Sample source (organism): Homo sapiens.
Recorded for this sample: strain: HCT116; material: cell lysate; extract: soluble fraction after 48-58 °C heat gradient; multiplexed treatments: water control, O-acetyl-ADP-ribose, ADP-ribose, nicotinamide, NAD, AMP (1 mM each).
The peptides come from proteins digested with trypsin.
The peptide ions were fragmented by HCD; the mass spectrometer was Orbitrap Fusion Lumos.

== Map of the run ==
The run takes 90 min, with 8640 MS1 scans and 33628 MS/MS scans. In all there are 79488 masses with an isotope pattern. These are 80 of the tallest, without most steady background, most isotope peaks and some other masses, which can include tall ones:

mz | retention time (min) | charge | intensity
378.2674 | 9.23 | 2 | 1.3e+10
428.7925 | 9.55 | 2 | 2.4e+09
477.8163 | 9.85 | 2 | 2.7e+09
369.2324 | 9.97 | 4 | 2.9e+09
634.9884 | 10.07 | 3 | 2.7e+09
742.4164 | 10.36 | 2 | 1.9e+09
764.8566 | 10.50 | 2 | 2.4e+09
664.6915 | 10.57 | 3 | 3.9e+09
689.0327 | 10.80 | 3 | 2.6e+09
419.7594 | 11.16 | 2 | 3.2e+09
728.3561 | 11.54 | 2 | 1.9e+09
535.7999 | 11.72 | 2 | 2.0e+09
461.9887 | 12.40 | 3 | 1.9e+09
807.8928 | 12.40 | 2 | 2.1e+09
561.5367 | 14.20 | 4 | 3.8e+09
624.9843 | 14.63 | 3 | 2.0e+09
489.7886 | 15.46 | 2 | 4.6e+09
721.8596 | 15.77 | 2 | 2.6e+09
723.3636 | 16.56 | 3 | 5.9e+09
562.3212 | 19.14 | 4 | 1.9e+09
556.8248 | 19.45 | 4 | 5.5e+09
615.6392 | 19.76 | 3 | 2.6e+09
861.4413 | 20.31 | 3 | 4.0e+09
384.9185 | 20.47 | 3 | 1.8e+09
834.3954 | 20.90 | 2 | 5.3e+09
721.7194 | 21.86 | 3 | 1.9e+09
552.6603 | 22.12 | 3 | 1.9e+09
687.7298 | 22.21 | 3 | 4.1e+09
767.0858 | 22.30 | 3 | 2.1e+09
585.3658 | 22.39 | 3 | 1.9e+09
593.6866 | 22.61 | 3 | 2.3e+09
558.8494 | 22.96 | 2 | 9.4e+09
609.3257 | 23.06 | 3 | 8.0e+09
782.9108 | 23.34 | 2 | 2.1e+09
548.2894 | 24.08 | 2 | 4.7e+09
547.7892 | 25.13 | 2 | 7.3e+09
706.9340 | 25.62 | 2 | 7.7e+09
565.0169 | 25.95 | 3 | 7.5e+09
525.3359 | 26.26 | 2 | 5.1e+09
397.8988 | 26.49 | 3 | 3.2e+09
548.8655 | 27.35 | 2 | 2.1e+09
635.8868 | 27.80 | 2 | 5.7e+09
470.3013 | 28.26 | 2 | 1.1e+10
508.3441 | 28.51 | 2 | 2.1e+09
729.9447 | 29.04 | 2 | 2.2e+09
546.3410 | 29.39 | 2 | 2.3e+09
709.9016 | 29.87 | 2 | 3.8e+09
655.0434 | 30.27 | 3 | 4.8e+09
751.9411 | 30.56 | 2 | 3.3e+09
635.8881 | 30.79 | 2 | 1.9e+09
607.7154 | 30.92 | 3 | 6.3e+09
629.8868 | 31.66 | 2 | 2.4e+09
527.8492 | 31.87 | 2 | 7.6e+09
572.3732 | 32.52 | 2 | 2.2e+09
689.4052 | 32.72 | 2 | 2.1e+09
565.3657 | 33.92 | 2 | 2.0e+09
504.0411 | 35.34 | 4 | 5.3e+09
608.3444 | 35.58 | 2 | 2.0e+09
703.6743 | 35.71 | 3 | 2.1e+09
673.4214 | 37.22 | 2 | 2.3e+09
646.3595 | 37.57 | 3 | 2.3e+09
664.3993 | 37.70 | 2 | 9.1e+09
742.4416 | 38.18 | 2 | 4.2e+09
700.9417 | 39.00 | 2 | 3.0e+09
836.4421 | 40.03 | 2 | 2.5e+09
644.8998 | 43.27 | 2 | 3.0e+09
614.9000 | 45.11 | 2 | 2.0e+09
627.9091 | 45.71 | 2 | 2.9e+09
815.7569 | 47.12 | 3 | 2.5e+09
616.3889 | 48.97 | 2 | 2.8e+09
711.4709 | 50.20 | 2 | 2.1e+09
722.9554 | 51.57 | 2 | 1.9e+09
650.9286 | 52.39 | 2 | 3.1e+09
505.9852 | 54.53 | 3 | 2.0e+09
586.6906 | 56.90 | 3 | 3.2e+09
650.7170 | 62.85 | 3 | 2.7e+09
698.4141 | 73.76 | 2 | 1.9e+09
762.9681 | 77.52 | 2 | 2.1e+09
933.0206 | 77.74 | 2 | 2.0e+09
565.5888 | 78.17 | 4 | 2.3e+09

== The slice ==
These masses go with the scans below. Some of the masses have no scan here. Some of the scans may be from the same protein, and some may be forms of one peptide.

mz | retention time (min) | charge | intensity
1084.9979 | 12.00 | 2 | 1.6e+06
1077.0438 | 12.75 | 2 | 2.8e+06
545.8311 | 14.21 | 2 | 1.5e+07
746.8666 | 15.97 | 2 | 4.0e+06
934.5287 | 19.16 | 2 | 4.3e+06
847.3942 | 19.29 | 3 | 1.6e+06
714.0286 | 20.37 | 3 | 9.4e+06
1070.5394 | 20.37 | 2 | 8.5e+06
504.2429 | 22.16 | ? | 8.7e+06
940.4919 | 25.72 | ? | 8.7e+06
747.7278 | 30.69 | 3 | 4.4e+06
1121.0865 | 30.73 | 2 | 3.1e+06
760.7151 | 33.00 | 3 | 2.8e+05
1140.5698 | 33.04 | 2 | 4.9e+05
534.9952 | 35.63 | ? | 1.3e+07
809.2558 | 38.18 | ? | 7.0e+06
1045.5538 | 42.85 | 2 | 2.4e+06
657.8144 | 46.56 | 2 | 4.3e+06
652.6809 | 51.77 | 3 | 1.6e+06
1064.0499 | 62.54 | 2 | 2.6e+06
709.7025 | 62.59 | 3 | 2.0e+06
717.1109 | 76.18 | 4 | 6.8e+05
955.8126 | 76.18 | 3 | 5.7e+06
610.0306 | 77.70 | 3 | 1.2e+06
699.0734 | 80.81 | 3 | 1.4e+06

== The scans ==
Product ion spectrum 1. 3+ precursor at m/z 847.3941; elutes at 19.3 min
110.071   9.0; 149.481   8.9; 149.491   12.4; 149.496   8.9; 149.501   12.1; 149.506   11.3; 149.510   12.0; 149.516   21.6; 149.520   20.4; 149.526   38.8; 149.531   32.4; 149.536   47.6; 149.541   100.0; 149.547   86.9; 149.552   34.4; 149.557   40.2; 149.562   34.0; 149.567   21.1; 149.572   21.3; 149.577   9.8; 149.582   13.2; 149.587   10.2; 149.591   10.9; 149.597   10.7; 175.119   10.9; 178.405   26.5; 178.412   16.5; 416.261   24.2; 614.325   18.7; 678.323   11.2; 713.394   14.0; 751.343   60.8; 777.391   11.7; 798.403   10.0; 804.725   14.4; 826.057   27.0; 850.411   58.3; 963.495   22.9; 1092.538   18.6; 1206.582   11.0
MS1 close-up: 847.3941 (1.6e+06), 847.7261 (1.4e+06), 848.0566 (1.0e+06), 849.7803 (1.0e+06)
Candidates, best first:
  (tmtpro)-SEDDVLENGTDM(ox)HVM(ox)DLQR, probability 0.99
Peak assignments: 110.071 imm H, 175.119 y1, 416.261 y3, 614.325 y5-CH4SO, 678.323 y5, 713.394 y6-CH4SO, 751.343 b4, 777.391 y6, 826.057 parent-CH4SO³⁺, 850.411 b5, 963.495 b6, 1092.538 b7, 1206.582 b8

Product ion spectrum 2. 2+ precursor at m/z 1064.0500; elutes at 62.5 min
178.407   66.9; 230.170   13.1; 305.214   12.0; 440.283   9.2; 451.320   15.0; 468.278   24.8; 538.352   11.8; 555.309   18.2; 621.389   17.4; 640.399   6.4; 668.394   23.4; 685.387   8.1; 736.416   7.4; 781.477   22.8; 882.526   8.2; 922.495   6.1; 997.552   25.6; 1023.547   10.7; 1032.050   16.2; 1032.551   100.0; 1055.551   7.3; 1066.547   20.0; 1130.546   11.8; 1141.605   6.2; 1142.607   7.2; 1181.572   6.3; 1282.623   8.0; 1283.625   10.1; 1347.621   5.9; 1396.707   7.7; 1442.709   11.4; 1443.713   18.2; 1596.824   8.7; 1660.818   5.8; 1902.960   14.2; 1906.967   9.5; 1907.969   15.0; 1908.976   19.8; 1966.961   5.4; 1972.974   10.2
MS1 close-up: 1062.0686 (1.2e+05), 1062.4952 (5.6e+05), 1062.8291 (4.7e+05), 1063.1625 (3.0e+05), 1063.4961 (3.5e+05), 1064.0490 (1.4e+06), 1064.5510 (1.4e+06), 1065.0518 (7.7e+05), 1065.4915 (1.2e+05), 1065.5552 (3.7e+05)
Candidates, best first:
  (tmtpro)-YSLLTDGSWDM(ox)SK(tmtpro), probability 0.99
Peak assignments: 305.214 cleaved tag, 440.283 a1, 451.320 y1, 468.278 b1, 538.352 y2, 555.309 b2, 621.389 y3-CH4SO, 640.399 a3, 668.394 b3, 685.387 y3, 736.416 y4-CH4SO, 781.477 b4, 882.526 b5, 922.495 y5-CH4SO, 997.552 b6, 1032.050 parent-CH4SO²⁺, 1066.547 y7-CH4SO, 1130.546 y7, 1141.605 b8, 1142.607 b8 13C, 1181.572 y8-CH4SO, 1282.623 y9-CH4SO, 1283.625 y9-CH4SO 13C, 1442.709 b10, 1443.713 b10 13C

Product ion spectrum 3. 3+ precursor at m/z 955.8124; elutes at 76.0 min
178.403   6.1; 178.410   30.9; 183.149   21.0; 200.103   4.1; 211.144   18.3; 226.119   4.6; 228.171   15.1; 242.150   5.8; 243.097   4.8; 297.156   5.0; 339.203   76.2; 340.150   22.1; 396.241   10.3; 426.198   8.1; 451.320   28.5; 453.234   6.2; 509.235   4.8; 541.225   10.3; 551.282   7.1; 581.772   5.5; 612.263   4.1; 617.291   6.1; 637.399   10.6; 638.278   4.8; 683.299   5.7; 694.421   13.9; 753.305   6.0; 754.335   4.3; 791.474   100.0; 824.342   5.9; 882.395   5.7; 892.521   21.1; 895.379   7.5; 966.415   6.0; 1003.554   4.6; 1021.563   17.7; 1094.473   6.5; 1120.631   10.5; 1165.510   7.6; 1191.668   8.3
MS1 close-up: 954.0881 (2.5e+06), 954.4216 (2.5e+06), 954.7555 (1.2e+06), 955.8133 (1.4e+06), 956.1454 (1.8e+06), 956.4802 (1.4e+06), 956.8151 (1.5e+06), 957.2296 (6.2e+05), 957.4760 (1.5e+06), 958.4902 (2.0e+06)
Candidates, best first:
  (ac)-AEPLQPDPGAAEDAAAQAVETPGWK(tmtpro), probability 0.90
Peak assignments: 183.149 PL-CO internal, 200.103 AQ internal, 211.144 PL internal, 226.119 QP internal, 242.150 LQ internal, 243.097 b2, 297.156 PGAA internal, 339.203 y3-NH3²⁺, 340.150 b3, 396.241 y4²⁺, 426.198 PGAAE internal, 451.320 y1, 453.234 b4, 509.235 PDPGAA internal, 541.225 PGAAED internal, 551.282 PLQPD internal, 637.399 y2, 694.421 y3, 791.474 y4, 892.521 y5, 1003.554 y6-H2O, 1021.563 y6, 1120.631 y7, 1191.668 y8

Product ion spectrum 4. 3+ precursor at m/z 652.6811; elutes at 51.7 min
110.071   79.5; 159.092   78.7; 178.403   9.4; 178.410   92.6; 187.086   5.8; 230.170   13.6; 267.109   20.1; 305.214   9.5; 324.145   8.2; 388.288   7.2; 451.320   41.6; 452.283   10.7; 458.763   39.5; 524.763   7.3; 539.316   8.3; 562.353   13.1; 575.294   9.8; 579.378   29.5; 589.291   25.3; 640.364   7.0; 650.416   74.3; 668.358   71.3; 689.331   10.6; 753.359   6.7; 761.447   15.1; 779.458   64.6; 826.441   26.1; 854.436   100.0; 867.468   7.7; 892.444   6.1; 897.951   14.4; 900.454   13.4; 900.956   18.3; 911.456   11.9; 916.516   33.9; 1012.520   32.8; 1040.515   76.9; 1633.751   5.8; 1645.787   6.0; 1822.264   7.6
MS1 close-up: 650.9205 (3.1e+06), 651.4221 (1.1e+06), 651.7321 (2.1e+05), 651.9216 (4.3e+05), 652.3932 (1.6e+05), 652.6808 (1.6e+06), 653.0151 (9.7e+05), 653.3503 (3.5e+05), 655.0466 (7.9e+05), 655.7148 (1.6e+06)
Candidates, best first:
  (tmtpro)-FSEWWHEAQK(tmtpro), probability 0.99
Peak assignments: 110.071 imm H, 159.092 imm W, 267.109 HE internal, 305.214 cleaved tag, 324.145 WH internal, 451.320 y1, 452.283 b1, 458.763 y5²⁺, 539.316 b2, 562.353 y2-NH3, 579.378 y2, 589.291 b6²⁺, 640.364 a3, 650.416 y3, 668.358 b3, 689.331 b8²⁺, 753.359 b9²⁺, 761.447 y4-H2O, 779.458 y4, 826.441 a4, 854.436 b4, 916.516 y5, 1012.520 a5, 1040.515 b5

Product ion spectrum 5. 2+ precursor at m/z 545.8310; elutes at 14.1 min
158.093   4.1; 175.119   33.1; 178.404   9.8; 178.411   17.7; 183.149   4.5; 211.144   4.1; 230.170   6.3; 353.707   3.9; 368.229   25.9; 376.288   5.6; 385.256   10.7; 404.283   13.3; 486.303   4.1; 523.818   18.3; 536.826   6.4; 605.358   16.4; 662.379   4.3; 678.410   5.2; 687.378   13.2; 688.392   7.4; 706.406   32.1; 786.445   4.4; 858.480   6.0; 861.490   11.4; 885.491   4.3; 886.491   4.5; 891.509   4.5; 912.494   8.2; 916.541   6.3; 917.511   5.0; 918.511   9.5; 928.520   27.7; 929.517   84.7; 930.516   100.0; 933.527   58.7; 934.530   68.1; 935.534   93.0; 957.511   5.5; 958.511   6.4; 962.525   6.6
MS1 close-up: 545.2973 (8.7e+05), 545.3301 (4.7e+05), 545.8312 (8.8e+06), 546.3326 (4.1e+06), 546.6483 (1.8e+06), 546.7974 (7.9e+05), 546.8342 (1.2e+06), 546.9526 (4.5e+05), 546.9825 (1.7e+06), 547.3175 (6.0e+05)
Candidates, best first:
  (tmtpro)-VSNTPLR, probability 0.95
Peak assignments: 158.093 y1-NH3, 175.119 y1, 368.229 y3-NH3, 376.288 a1, 385.256 y3, 404.283 b1, 486.303 y4, 536.826 parent-H2O²⁺, 605.358 b3, 678.410 a4, 687.378 y6, 688.392 b4-H2O, 706.406 b4, 916.541 b6

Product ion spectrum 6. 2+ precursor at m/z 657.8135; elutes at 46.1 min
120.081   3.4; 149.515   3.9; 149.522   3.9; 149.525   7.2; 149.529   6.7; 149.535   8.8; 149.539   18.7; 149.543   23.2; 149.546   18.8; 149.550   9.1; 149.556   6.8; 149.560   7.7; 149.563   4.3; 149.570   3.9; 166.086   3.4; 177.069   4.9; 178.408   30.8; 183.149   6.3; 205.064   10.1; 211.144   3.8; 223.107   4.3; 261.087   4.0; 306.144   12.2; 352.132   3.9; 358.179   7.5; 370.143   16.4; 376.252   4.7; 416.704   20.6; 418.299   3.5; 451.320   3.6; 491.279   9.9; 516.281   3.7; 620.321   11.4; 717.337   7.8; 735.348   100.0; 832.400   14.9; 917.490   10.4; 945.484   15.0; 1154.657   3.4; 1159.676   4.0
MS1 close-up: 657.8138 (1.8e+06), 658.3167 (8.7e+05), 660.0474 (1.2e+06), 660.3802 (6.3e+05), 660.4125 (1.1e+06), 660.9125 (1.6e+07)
Candidates, best first:
  (tmtpro)-ADEDPIM(ox)GF, probability 0.99
Peak assignments: 120.081 imm F, 166.086 y1, 177.069 M(ox)G-CO internal, 183.149 PI-CO internal, 205.064 M(ox)G internal, 211.144 PI internal, 223.107 y2, 306.144 y3-CH4SO, 352.132 y3-H2O, 358.179 PIM(ox) internal, 370.143 y3, 376.252 b1, 491.279 b2, 516.281 y5-CH4SO, 620.321 b3, 717.337 b4-H2O, 735.348 b4, 832.400 b5, 917.490 a6, 945.484 b6

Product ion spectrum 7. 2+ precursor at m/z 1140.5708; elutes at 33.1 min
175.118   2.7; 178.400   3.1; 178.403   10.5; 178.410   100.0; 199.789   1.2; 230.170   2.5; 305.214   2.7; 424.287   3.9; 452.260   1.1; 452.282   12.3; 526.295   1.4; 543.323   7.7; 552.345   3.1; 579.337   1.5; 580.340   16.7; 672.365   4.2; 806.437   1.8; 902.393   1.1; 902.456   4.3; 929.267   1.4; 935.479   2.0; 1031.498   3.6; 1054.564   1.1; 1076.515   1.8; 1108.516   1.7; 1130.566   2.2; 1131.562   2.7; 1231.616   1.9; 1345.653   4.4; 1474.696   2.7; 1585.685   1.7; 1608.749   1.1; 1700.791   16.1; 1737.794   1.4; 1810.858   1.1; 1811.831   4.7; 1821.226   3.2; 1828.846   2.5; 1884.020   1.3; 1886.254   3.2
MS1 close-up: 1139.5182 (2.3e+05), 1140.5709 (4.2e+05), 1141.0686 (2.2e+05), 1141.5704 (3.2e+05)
Candidates, best first:
  (tmtpro)-FQPEENTVETEEPLSAR, probability 0.99
Peak assignments: 175.118 y1, 305.214 cleaved tag, 424.287 a1, 452.282 b1, 526.295 y5-NH3, 543.323 y5, 552.345 a2, 580.340 b2, 672.365 y6, 806.437 b4, 902.456 y8, 935.479 b5, 1031.498 y9, 1130.566 y10, 1131.562 parent-H2O²⁺, 1231.616 y11, 1345.653 y12, 1474.696 y13, 1700.791 y15, 1737.794 b12, 1811.831 y16-NH3, 1828.846 y16

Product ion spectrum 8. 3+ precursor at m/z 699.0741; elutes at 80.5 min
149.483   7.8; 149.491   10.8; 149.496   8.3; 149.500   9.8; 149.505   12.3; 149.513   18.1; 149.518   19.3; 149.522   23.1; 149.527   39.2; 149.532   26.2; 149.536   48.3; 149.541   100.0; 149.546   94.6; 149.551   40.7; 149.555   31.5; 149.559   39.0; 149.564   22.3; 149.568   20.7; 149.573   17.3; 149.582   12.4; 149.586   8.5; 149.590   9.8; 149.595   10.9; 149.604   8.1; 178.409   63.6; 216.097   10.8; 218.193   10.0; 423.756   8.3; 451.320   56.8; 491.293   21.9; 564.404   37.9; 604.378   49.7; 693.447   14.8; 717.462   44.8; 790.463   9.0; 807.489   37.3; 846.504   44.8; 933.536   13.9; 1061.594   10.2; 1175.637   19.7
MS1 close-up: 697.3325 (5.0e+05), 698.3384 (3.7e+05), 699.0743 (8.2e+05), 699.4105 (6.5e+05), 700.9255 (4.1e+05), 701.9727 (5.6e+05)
Candidates, best first:
  (tmtpro)-WILESQNINELK(tmtpro), probability 0.99
Peak assignments: 451.320 y1, 491.293 b1, 564.404 y2, 604.378 b2, 693.447 y3, 717.462 b3, 790.463 y4-NH3, 807.489 y4, 846.504 b4, 933.536 b5, 1061.594 b6, 1175.637 b7

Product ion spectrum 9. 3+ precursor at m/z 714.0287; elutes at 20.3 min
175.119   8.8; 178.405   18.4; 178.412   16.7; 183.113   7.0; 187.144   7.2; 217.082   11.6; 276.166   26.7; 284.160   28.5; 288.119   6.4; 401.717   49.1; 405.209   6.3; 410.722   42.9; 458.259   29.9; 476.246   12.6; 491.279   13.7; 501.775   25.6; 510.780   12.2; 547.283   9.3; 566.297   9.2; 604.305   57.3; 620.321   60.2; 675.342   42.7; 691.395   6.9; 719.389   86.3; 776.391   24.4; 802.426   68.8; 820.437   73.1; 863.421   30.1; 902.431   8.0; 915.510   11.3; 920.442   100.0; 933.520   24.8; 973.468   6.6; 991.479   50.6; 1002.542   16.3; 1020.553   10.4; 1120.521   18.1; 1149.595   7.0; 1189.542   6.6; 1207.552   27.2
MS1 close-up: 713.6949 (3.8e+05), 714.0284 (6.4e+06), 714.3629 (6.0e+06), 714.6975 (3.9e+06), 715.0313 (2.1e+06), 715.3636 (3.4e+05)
Candidates, best first:
  (tmtpro)-ADEVTLSEAGSTAGAAETR, probability 0.99
Peak assignments: 175.119 y1, 217.082 SE internal, 276.166 y2, 288.119 SEA internal, 405.209 y3, 476.246 y4, 491.279 b2, 547.283 y5, 604.305 y6, 620.321 b3, 675.342 y7, 691.395 a4, 719.389 b4, 776.391 y8, 802.426 b5-H2O, 820.437 b5, 863.421 y9, 902.431 y10-H2O, 915.510 b6-H2O, 920.442 y10, 933.520 b6, 973.468 y11-H2O, 991.479 y11, 1002.542 b7-H2O, 1020.553 b7, 1120.521 y12, 1149.595 b8, 1189.542 y13-H2O, 1207.552 y13

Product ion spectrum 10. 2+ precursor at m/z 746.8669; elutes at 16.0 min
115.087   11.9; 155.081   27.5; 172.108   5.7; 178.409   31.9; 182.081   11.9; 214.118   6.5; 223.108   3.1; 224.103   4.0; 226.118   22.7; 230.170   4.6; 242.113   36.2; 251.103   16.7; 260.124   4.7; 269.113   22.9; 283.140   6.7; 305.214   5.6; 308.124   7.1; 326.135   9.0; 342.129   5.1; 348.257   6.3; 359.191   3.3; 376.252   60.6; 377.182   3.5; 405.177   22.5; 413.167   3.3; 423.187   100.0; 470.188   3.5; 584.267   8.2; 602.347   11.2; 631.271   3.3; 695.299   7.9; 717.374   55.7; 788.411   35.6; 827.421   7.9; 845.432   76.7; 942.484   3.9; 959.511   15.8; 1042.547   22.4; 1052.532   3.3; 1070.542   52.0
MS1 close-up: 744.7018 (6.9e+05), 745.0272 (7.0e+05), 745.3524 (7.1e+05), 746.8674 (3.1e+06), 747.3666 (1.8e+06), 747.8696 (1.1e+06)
Candidates, best first:
  (tmtpro)-APEDAGPQPGSY, probability 0.99
Peak assignments: 155.081 GP internal, 182.081 y1, 224.103 PGS-H2O internal, 226.118 PQ internal, 242.113 PGS internal, 251.103 y2-H2O, 269.113 y2, 283.140 GPQ internal, 305.214 cleaved tag, 308.124 y3-H2O, 326.135 y3, 342.129 PED internal, 348.257 a1, 376.252 b1, 405.177 y4-H2O, 413.167 PEDA internal, 423.187 y4, 470.188 PEDAG internal, 602.347 b3, 631.271 y6-NH3, 717.374 b4, 788.411 b5, 827.421 b6-H2O, 845.432 b6, 942.484 b7, 1042.547 a8, 1052.532 b8-H2O, 1070.542 b8

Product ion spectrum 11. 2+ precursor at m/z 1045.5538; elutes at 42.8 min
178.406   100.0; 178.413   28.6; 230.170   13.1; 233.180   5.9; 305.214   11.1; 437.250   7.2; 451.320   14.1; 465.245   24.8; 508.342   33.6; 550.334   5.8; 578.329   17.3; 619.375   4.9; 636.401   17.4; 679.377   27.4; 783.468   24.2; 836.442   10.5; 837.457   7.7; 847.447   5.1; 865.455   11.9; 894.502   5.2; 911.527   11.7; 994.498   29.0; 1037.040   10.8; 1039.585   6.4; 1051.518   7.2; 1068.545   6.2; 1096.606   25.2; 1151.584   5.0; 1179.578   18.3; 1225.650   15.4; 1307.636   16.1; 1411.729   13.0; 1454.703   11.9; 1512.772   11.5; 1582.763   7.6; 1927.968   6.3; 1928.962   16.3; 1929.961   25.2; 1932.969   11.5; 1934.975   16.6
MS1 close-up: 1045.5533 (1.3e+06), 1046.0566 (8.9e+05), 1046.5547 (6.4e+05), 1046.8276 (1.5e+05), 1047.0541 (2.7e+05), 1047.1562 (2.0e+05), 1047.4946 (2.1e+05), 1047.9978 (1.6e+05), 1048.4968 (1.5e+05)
Candidates, best first:
  (tmtpro)-C(cam)LTWEGQQFQGK(tmtpro), probability 0.99
Peak assignments: 305.214 cleaved tag, 437.250 a1, 451.320 y1, 465.245 b1, 508.342 y2, 550.334 a2, 578.329 b2, 619.375 y3-NH3, 636.401 y3, 679.377 b3, 783.468 y4, 837.457 a4, 847.447 b4-H2O, 865.455 b4, 894.502 y5-NH3, 911.527 y5, 994.498 b5, 1037.040 parent-NH3²⁺, 1039.585 y6, 1051.518 b6, 1096.606 y7, 1151.584 a7, 1179.578 b7, 1225.650 y8, 1307.636 b8, 1411.729 y9, 1454.703 b9, 1512.772 y10, 1582.763 b10

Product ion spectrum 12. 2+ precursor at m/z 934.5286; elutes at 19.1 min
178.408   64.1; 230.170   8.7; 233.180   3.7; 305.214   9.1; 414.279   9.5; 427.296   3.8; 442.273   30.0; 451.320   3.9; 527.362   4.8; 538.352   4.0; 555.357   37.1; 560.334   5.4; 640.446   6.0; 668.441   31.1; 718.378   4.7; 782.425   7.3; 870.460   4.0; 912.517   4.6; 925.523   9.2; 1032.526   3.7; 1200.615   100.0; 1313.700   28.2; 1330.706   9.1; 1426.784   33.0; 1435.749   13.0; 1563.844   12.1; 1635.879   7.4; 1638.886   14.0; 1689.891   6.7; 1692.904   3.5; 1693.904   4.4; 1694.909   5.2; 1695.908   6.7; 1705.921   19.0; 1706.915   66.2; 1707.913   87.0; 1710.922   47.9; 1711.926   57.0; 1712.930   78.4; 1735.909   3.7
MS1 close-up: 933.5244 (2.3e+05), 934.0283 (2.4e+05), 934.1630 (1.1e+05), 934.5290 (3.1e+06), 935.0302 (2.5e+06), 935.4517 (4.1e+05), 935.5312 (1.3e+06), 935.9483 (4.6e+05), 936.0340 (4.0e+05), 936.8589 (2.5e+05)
Candidates, best first: none found

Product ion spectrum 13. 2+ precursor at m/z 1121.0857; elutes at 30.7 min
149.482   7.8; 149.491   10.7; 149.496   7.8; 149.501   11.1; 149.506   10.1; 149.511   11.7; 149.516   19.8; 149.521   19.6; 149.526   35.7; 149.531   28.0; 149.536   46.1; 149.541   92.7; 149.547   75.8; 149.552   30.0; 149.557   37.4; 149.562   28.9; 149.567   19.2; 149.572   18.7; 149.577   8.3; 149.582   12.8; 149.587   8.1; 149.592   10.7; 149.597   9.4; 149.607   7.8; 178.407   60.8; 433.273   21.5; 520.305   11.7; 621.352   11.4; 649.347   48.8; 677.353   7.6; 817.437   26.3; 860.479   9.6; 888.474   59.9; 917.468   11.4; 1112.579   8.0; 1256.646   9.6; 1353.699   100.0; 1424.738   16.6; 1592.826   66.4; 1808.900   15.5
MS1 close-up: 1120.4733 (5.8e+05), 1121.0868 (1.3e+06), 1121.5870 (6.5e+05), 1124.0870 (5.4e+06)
Candidates, best first:
  (tmtpro)-QSEPAAPPLEVSEEQVAR, probability 0.90
Peak assignments: 433.273 b1, 520.305 b2, 621.352 a3, 649.347 b3, 677.353 y12²⁺, 817.437 b5, 860.479 a6, 888.474 b6, 917.468 y8, 1112.579 parent-NH3²⁺, 1256.646 y11, 1353.699 y12, 1424.738 y13, 1592.826 y15, 1808.900 y17

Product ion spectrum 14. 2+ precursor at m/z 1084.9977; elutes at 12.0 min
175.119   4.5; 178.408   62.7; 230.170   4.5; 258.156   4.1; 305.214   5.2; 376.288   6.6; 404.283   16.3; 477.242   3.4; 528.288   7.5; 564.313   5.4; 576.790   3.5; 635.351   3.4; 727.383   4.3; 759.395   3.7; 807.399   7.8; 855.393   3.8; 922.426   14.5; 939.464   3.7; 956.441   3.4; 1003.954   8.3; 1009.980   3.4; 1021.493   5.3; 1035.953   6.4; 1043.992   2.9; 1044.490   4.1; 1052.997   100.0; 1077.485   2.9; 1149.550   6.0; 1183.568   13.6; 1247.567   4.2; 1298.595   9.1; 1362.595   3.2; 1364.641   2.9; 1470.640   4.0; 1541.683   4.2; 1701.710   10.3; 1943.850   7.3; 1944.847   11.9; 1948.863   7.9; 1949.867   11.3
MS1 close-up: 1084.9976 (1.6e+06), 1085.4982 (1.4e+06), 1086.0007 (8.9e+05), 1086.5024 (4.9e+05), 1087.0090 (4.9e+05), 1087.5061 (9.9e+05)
Candidates, best first:
  (tmtpro)-VC(cam)AGDDVQTGGPGAEEM(ox)R, probability 0.99
Peak assignments: 175.119 y1, 258.156 y2-CH4SO, 305.214 cleaved tag, 376.288 a1, 404.283 b1, 564.313 b2, 635.351 b3, 807.399 b5, 855.393 y9-CH4SO, 922.426 b6, 956.441 y10-CH4SO, 1021.493 b7, 1052.997 parent-CH4SO²⁺, 1149.550 b8, 1183.568 y12-CH4SO, 1247.567 y12, 1298.595 y13-CH4SO, 1362.595 y13, 1364.641 b11, 1470.640 y15-CH4SO, 1541.683 y16-CH4SO, 1701.710 y17-CH4SO

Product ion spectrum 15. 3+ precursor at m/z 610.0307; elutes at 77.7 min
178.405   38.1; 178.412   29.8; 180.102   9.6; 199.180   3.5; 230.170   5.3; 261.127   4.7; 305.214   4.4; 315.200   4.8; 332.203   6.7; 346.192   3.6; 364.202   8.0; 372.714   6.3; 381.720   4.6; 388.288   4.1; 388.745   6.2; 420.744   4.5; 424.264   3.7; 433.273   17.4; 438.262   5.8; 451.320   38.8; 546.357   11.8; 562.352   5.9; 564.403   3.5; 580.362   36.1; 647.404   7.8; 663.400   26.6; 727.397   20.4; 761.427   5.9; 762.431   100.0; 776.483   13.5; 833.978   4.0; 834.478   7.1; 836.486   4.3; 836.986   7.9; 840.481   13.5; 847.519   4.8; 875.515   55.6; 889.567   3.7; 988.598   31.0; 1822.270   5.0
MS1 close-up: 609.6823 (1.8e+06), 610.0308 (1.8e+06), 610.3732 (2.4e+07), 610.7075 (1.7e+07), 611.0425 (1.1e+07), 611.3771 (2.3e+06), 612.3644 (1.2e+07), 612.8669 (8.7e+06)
Candidates, best first:
  (tmtpro)-QLTDILLM(ox)EK(tmtpro), probability 0.99
Peak assignments: 261.127 LM(ox) internal, 305.214 cleaved tag, 332.203 y3-CH4SO²⁺, 364.202 y3²⁺, 388.745 y4-CH4SO²⁺, 420.744 y4²⁺, 433.273 b1, 451.320 y1, 546.357 b2, 562.352 y2-H2O, 580.362 y2, 647.404 b3, 663.400 y3-CH4SO, 727.397 y3, 762.431 b4, 776.483 y4-CH4SO, 840.481 y4, 847.519 a5, 875.515 b5, 889.567 y5-CH4SO, 988.598 b6

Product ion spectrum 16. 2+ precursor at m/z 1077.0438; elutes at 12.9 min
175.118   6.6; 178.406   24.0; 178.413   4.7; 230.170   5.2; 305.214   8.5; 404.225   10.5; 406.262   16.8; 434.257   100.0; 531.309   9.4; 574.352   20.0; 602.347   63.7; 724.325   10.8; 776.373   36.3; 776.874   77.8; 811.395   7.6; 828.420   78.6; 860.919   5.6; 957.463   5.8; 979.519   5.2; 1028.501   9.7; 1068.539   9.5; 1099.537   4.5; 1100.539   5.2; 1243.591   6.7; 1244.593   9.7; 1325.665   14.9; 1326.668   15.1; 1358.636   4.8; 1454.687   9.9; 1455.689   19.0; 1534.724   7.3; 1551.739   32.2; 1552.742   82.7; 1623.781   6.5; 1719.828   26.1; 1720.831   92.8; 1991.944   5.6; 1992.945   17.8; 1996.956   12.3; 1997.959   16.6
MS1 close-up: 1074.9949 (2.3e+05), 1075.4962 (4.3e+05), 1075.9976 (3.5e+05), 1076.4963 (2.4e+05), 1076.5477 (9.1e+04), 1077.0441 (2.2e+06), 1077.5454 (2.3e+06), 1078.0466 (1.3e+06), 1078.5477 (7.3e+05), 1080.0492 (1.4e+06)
Candidates, best first:
  (tmtpro)-EPAPPNGSAAEPPTEAASR, probability 0.99
Peak assignments: 175.118 y1, 305.214 cleaved tag, 404.225 y4, 406.262 a1, 434.257 b1, 531.309 b2, 574.352 a3, 602.347 b3, 776.373 y16²⁺, 811.395 y8-NH3, 828.420 y8, 957.463 y9, 1028.501 y10, 1068.539 parent-NH3²⁺, 1099.537 y11, 1100.539 y11 13C, 1243.591 y13, 1244.593 y13 13C, 1325.665 b11, 1326.668 b11 13C, 1454.687 y15, 1534.724 y16-NH3, 1551.739 y16, 1719.828 y18

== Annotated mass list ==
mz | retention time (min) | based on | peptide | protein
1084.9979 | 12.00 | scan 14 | (tmtpro)-VC(cam)AGDDVQTGGPGAEEM(ox)R | ERCC5
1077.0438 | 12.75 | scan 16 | (tmtpro)-EPAPPNGSAAEPPTEAASR | PALM
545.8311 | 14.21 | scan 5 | (tmtpro)-VSNTPLR | PALM
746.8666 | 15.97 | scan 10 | (tmtpro)-APEDAGPQPGSY | HEBP2
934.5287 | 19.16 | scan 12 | no label | -
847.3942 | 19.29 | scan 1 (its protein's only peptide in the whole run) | (tmtpro)-SEDDVLENGTDM(ox)HVM(ox)DLQR | LRRFIP1 (rests on one peptide)
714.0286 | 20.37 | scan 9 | (tmtpro)-ADEVTLSEAGSTAGAAETR | PALM
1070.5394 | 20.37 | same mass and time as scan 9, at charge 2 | (tmtpro)-ADEVTLSEAGSTAGAAETR | PALM
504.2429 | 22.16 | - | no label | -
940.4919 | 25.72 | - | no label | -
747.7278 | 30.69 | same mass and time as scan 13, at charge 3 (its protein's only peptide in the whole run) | (tmtpro)-QSEPAAPPLEVSEEQVAR | UBAC2 (rests on one peptide)
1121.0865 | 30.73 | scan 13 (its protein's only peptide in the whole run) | (tmtpro)-QSEPAAPPLEVSEEQVAR | UBAC2 (rests on one peptide)
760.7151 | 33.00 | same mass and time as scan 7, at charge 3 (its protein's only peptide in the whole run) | (tmtpro)-FQPEENTVETEEPLSAR | GRAMD4 (rests on one peptide)
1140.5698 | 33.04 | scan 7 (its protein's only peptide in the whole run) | (tmtpro)-FQPEENTVETEEPLSAR | GRAMD4 (rests on one peptide)
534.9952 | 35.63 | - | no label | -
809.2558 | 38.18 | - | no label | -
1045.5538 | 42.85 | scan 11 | (tmtpro)-C(cam)LTWEGQQFQGK(tmtpro) | NUTF2
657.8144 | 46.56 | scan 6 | (tmtpro)-ADEDPIM(ox)GF | NUTF2
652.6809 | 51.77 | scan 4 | (tmtpro)-FSEWWHEAQK(tmtpro) | ERCC5
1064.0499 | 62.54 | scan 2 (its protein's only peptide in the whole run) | (tmtpro)-YSLLTDGSWDM(ox)SK(tmtpro) | ERI1 (rests on one peptide)
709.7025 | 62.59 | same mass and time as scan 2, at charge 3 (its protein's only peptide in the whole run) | (tmtpro)-YSLLTDGSWDM(ox)SK(tmtpro) | ERI1 (rests on one peptide)
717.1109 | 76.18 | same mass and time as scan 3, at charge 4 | (ac)-AEPLQPDPGAAEDAAAQAVETPGWK(tmtpro) | HEBP2
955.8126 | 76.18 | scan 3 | (ac)-AEPLQPDPGAAEDAAAQAVETPGWK(tmtpro) | HEBP2
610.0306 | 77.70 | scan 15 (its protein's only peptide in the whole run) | (tmtpro)-QLTDILLM(ox)EK(tmtpro) | ZSWIM7 (rests on one peptide)
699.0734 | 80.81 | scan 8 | (tmtpro)-WILESQNINELK(tmtpro) | PEX14

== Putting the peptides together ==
- Scans 3 and 10: 2 peptides of Heme-binding protein 2 (HEBP2, Q9Y5Z4). These scans cover residues 2-38 of its 205 residues.
- Scans 4 and 14: 2 peptides of DNA excision repair protein ERCC-5 (ERCC5, P28715). These scans cover residues 403-420 and 892-901 of its 1186 residues.
- Scans 5, 9 and 16: 3 peptides of Paralemmin-1 (PALM, O75781). These scans cover residues 151-157, 239-257 and 339-357 of its 387 residues.
- Scans 6 and 11: 2 peptides of Nuclear transport factor 2 (NUTF2, P61970). These scans cover residues 38-49 and 91-99 of its 127 residues.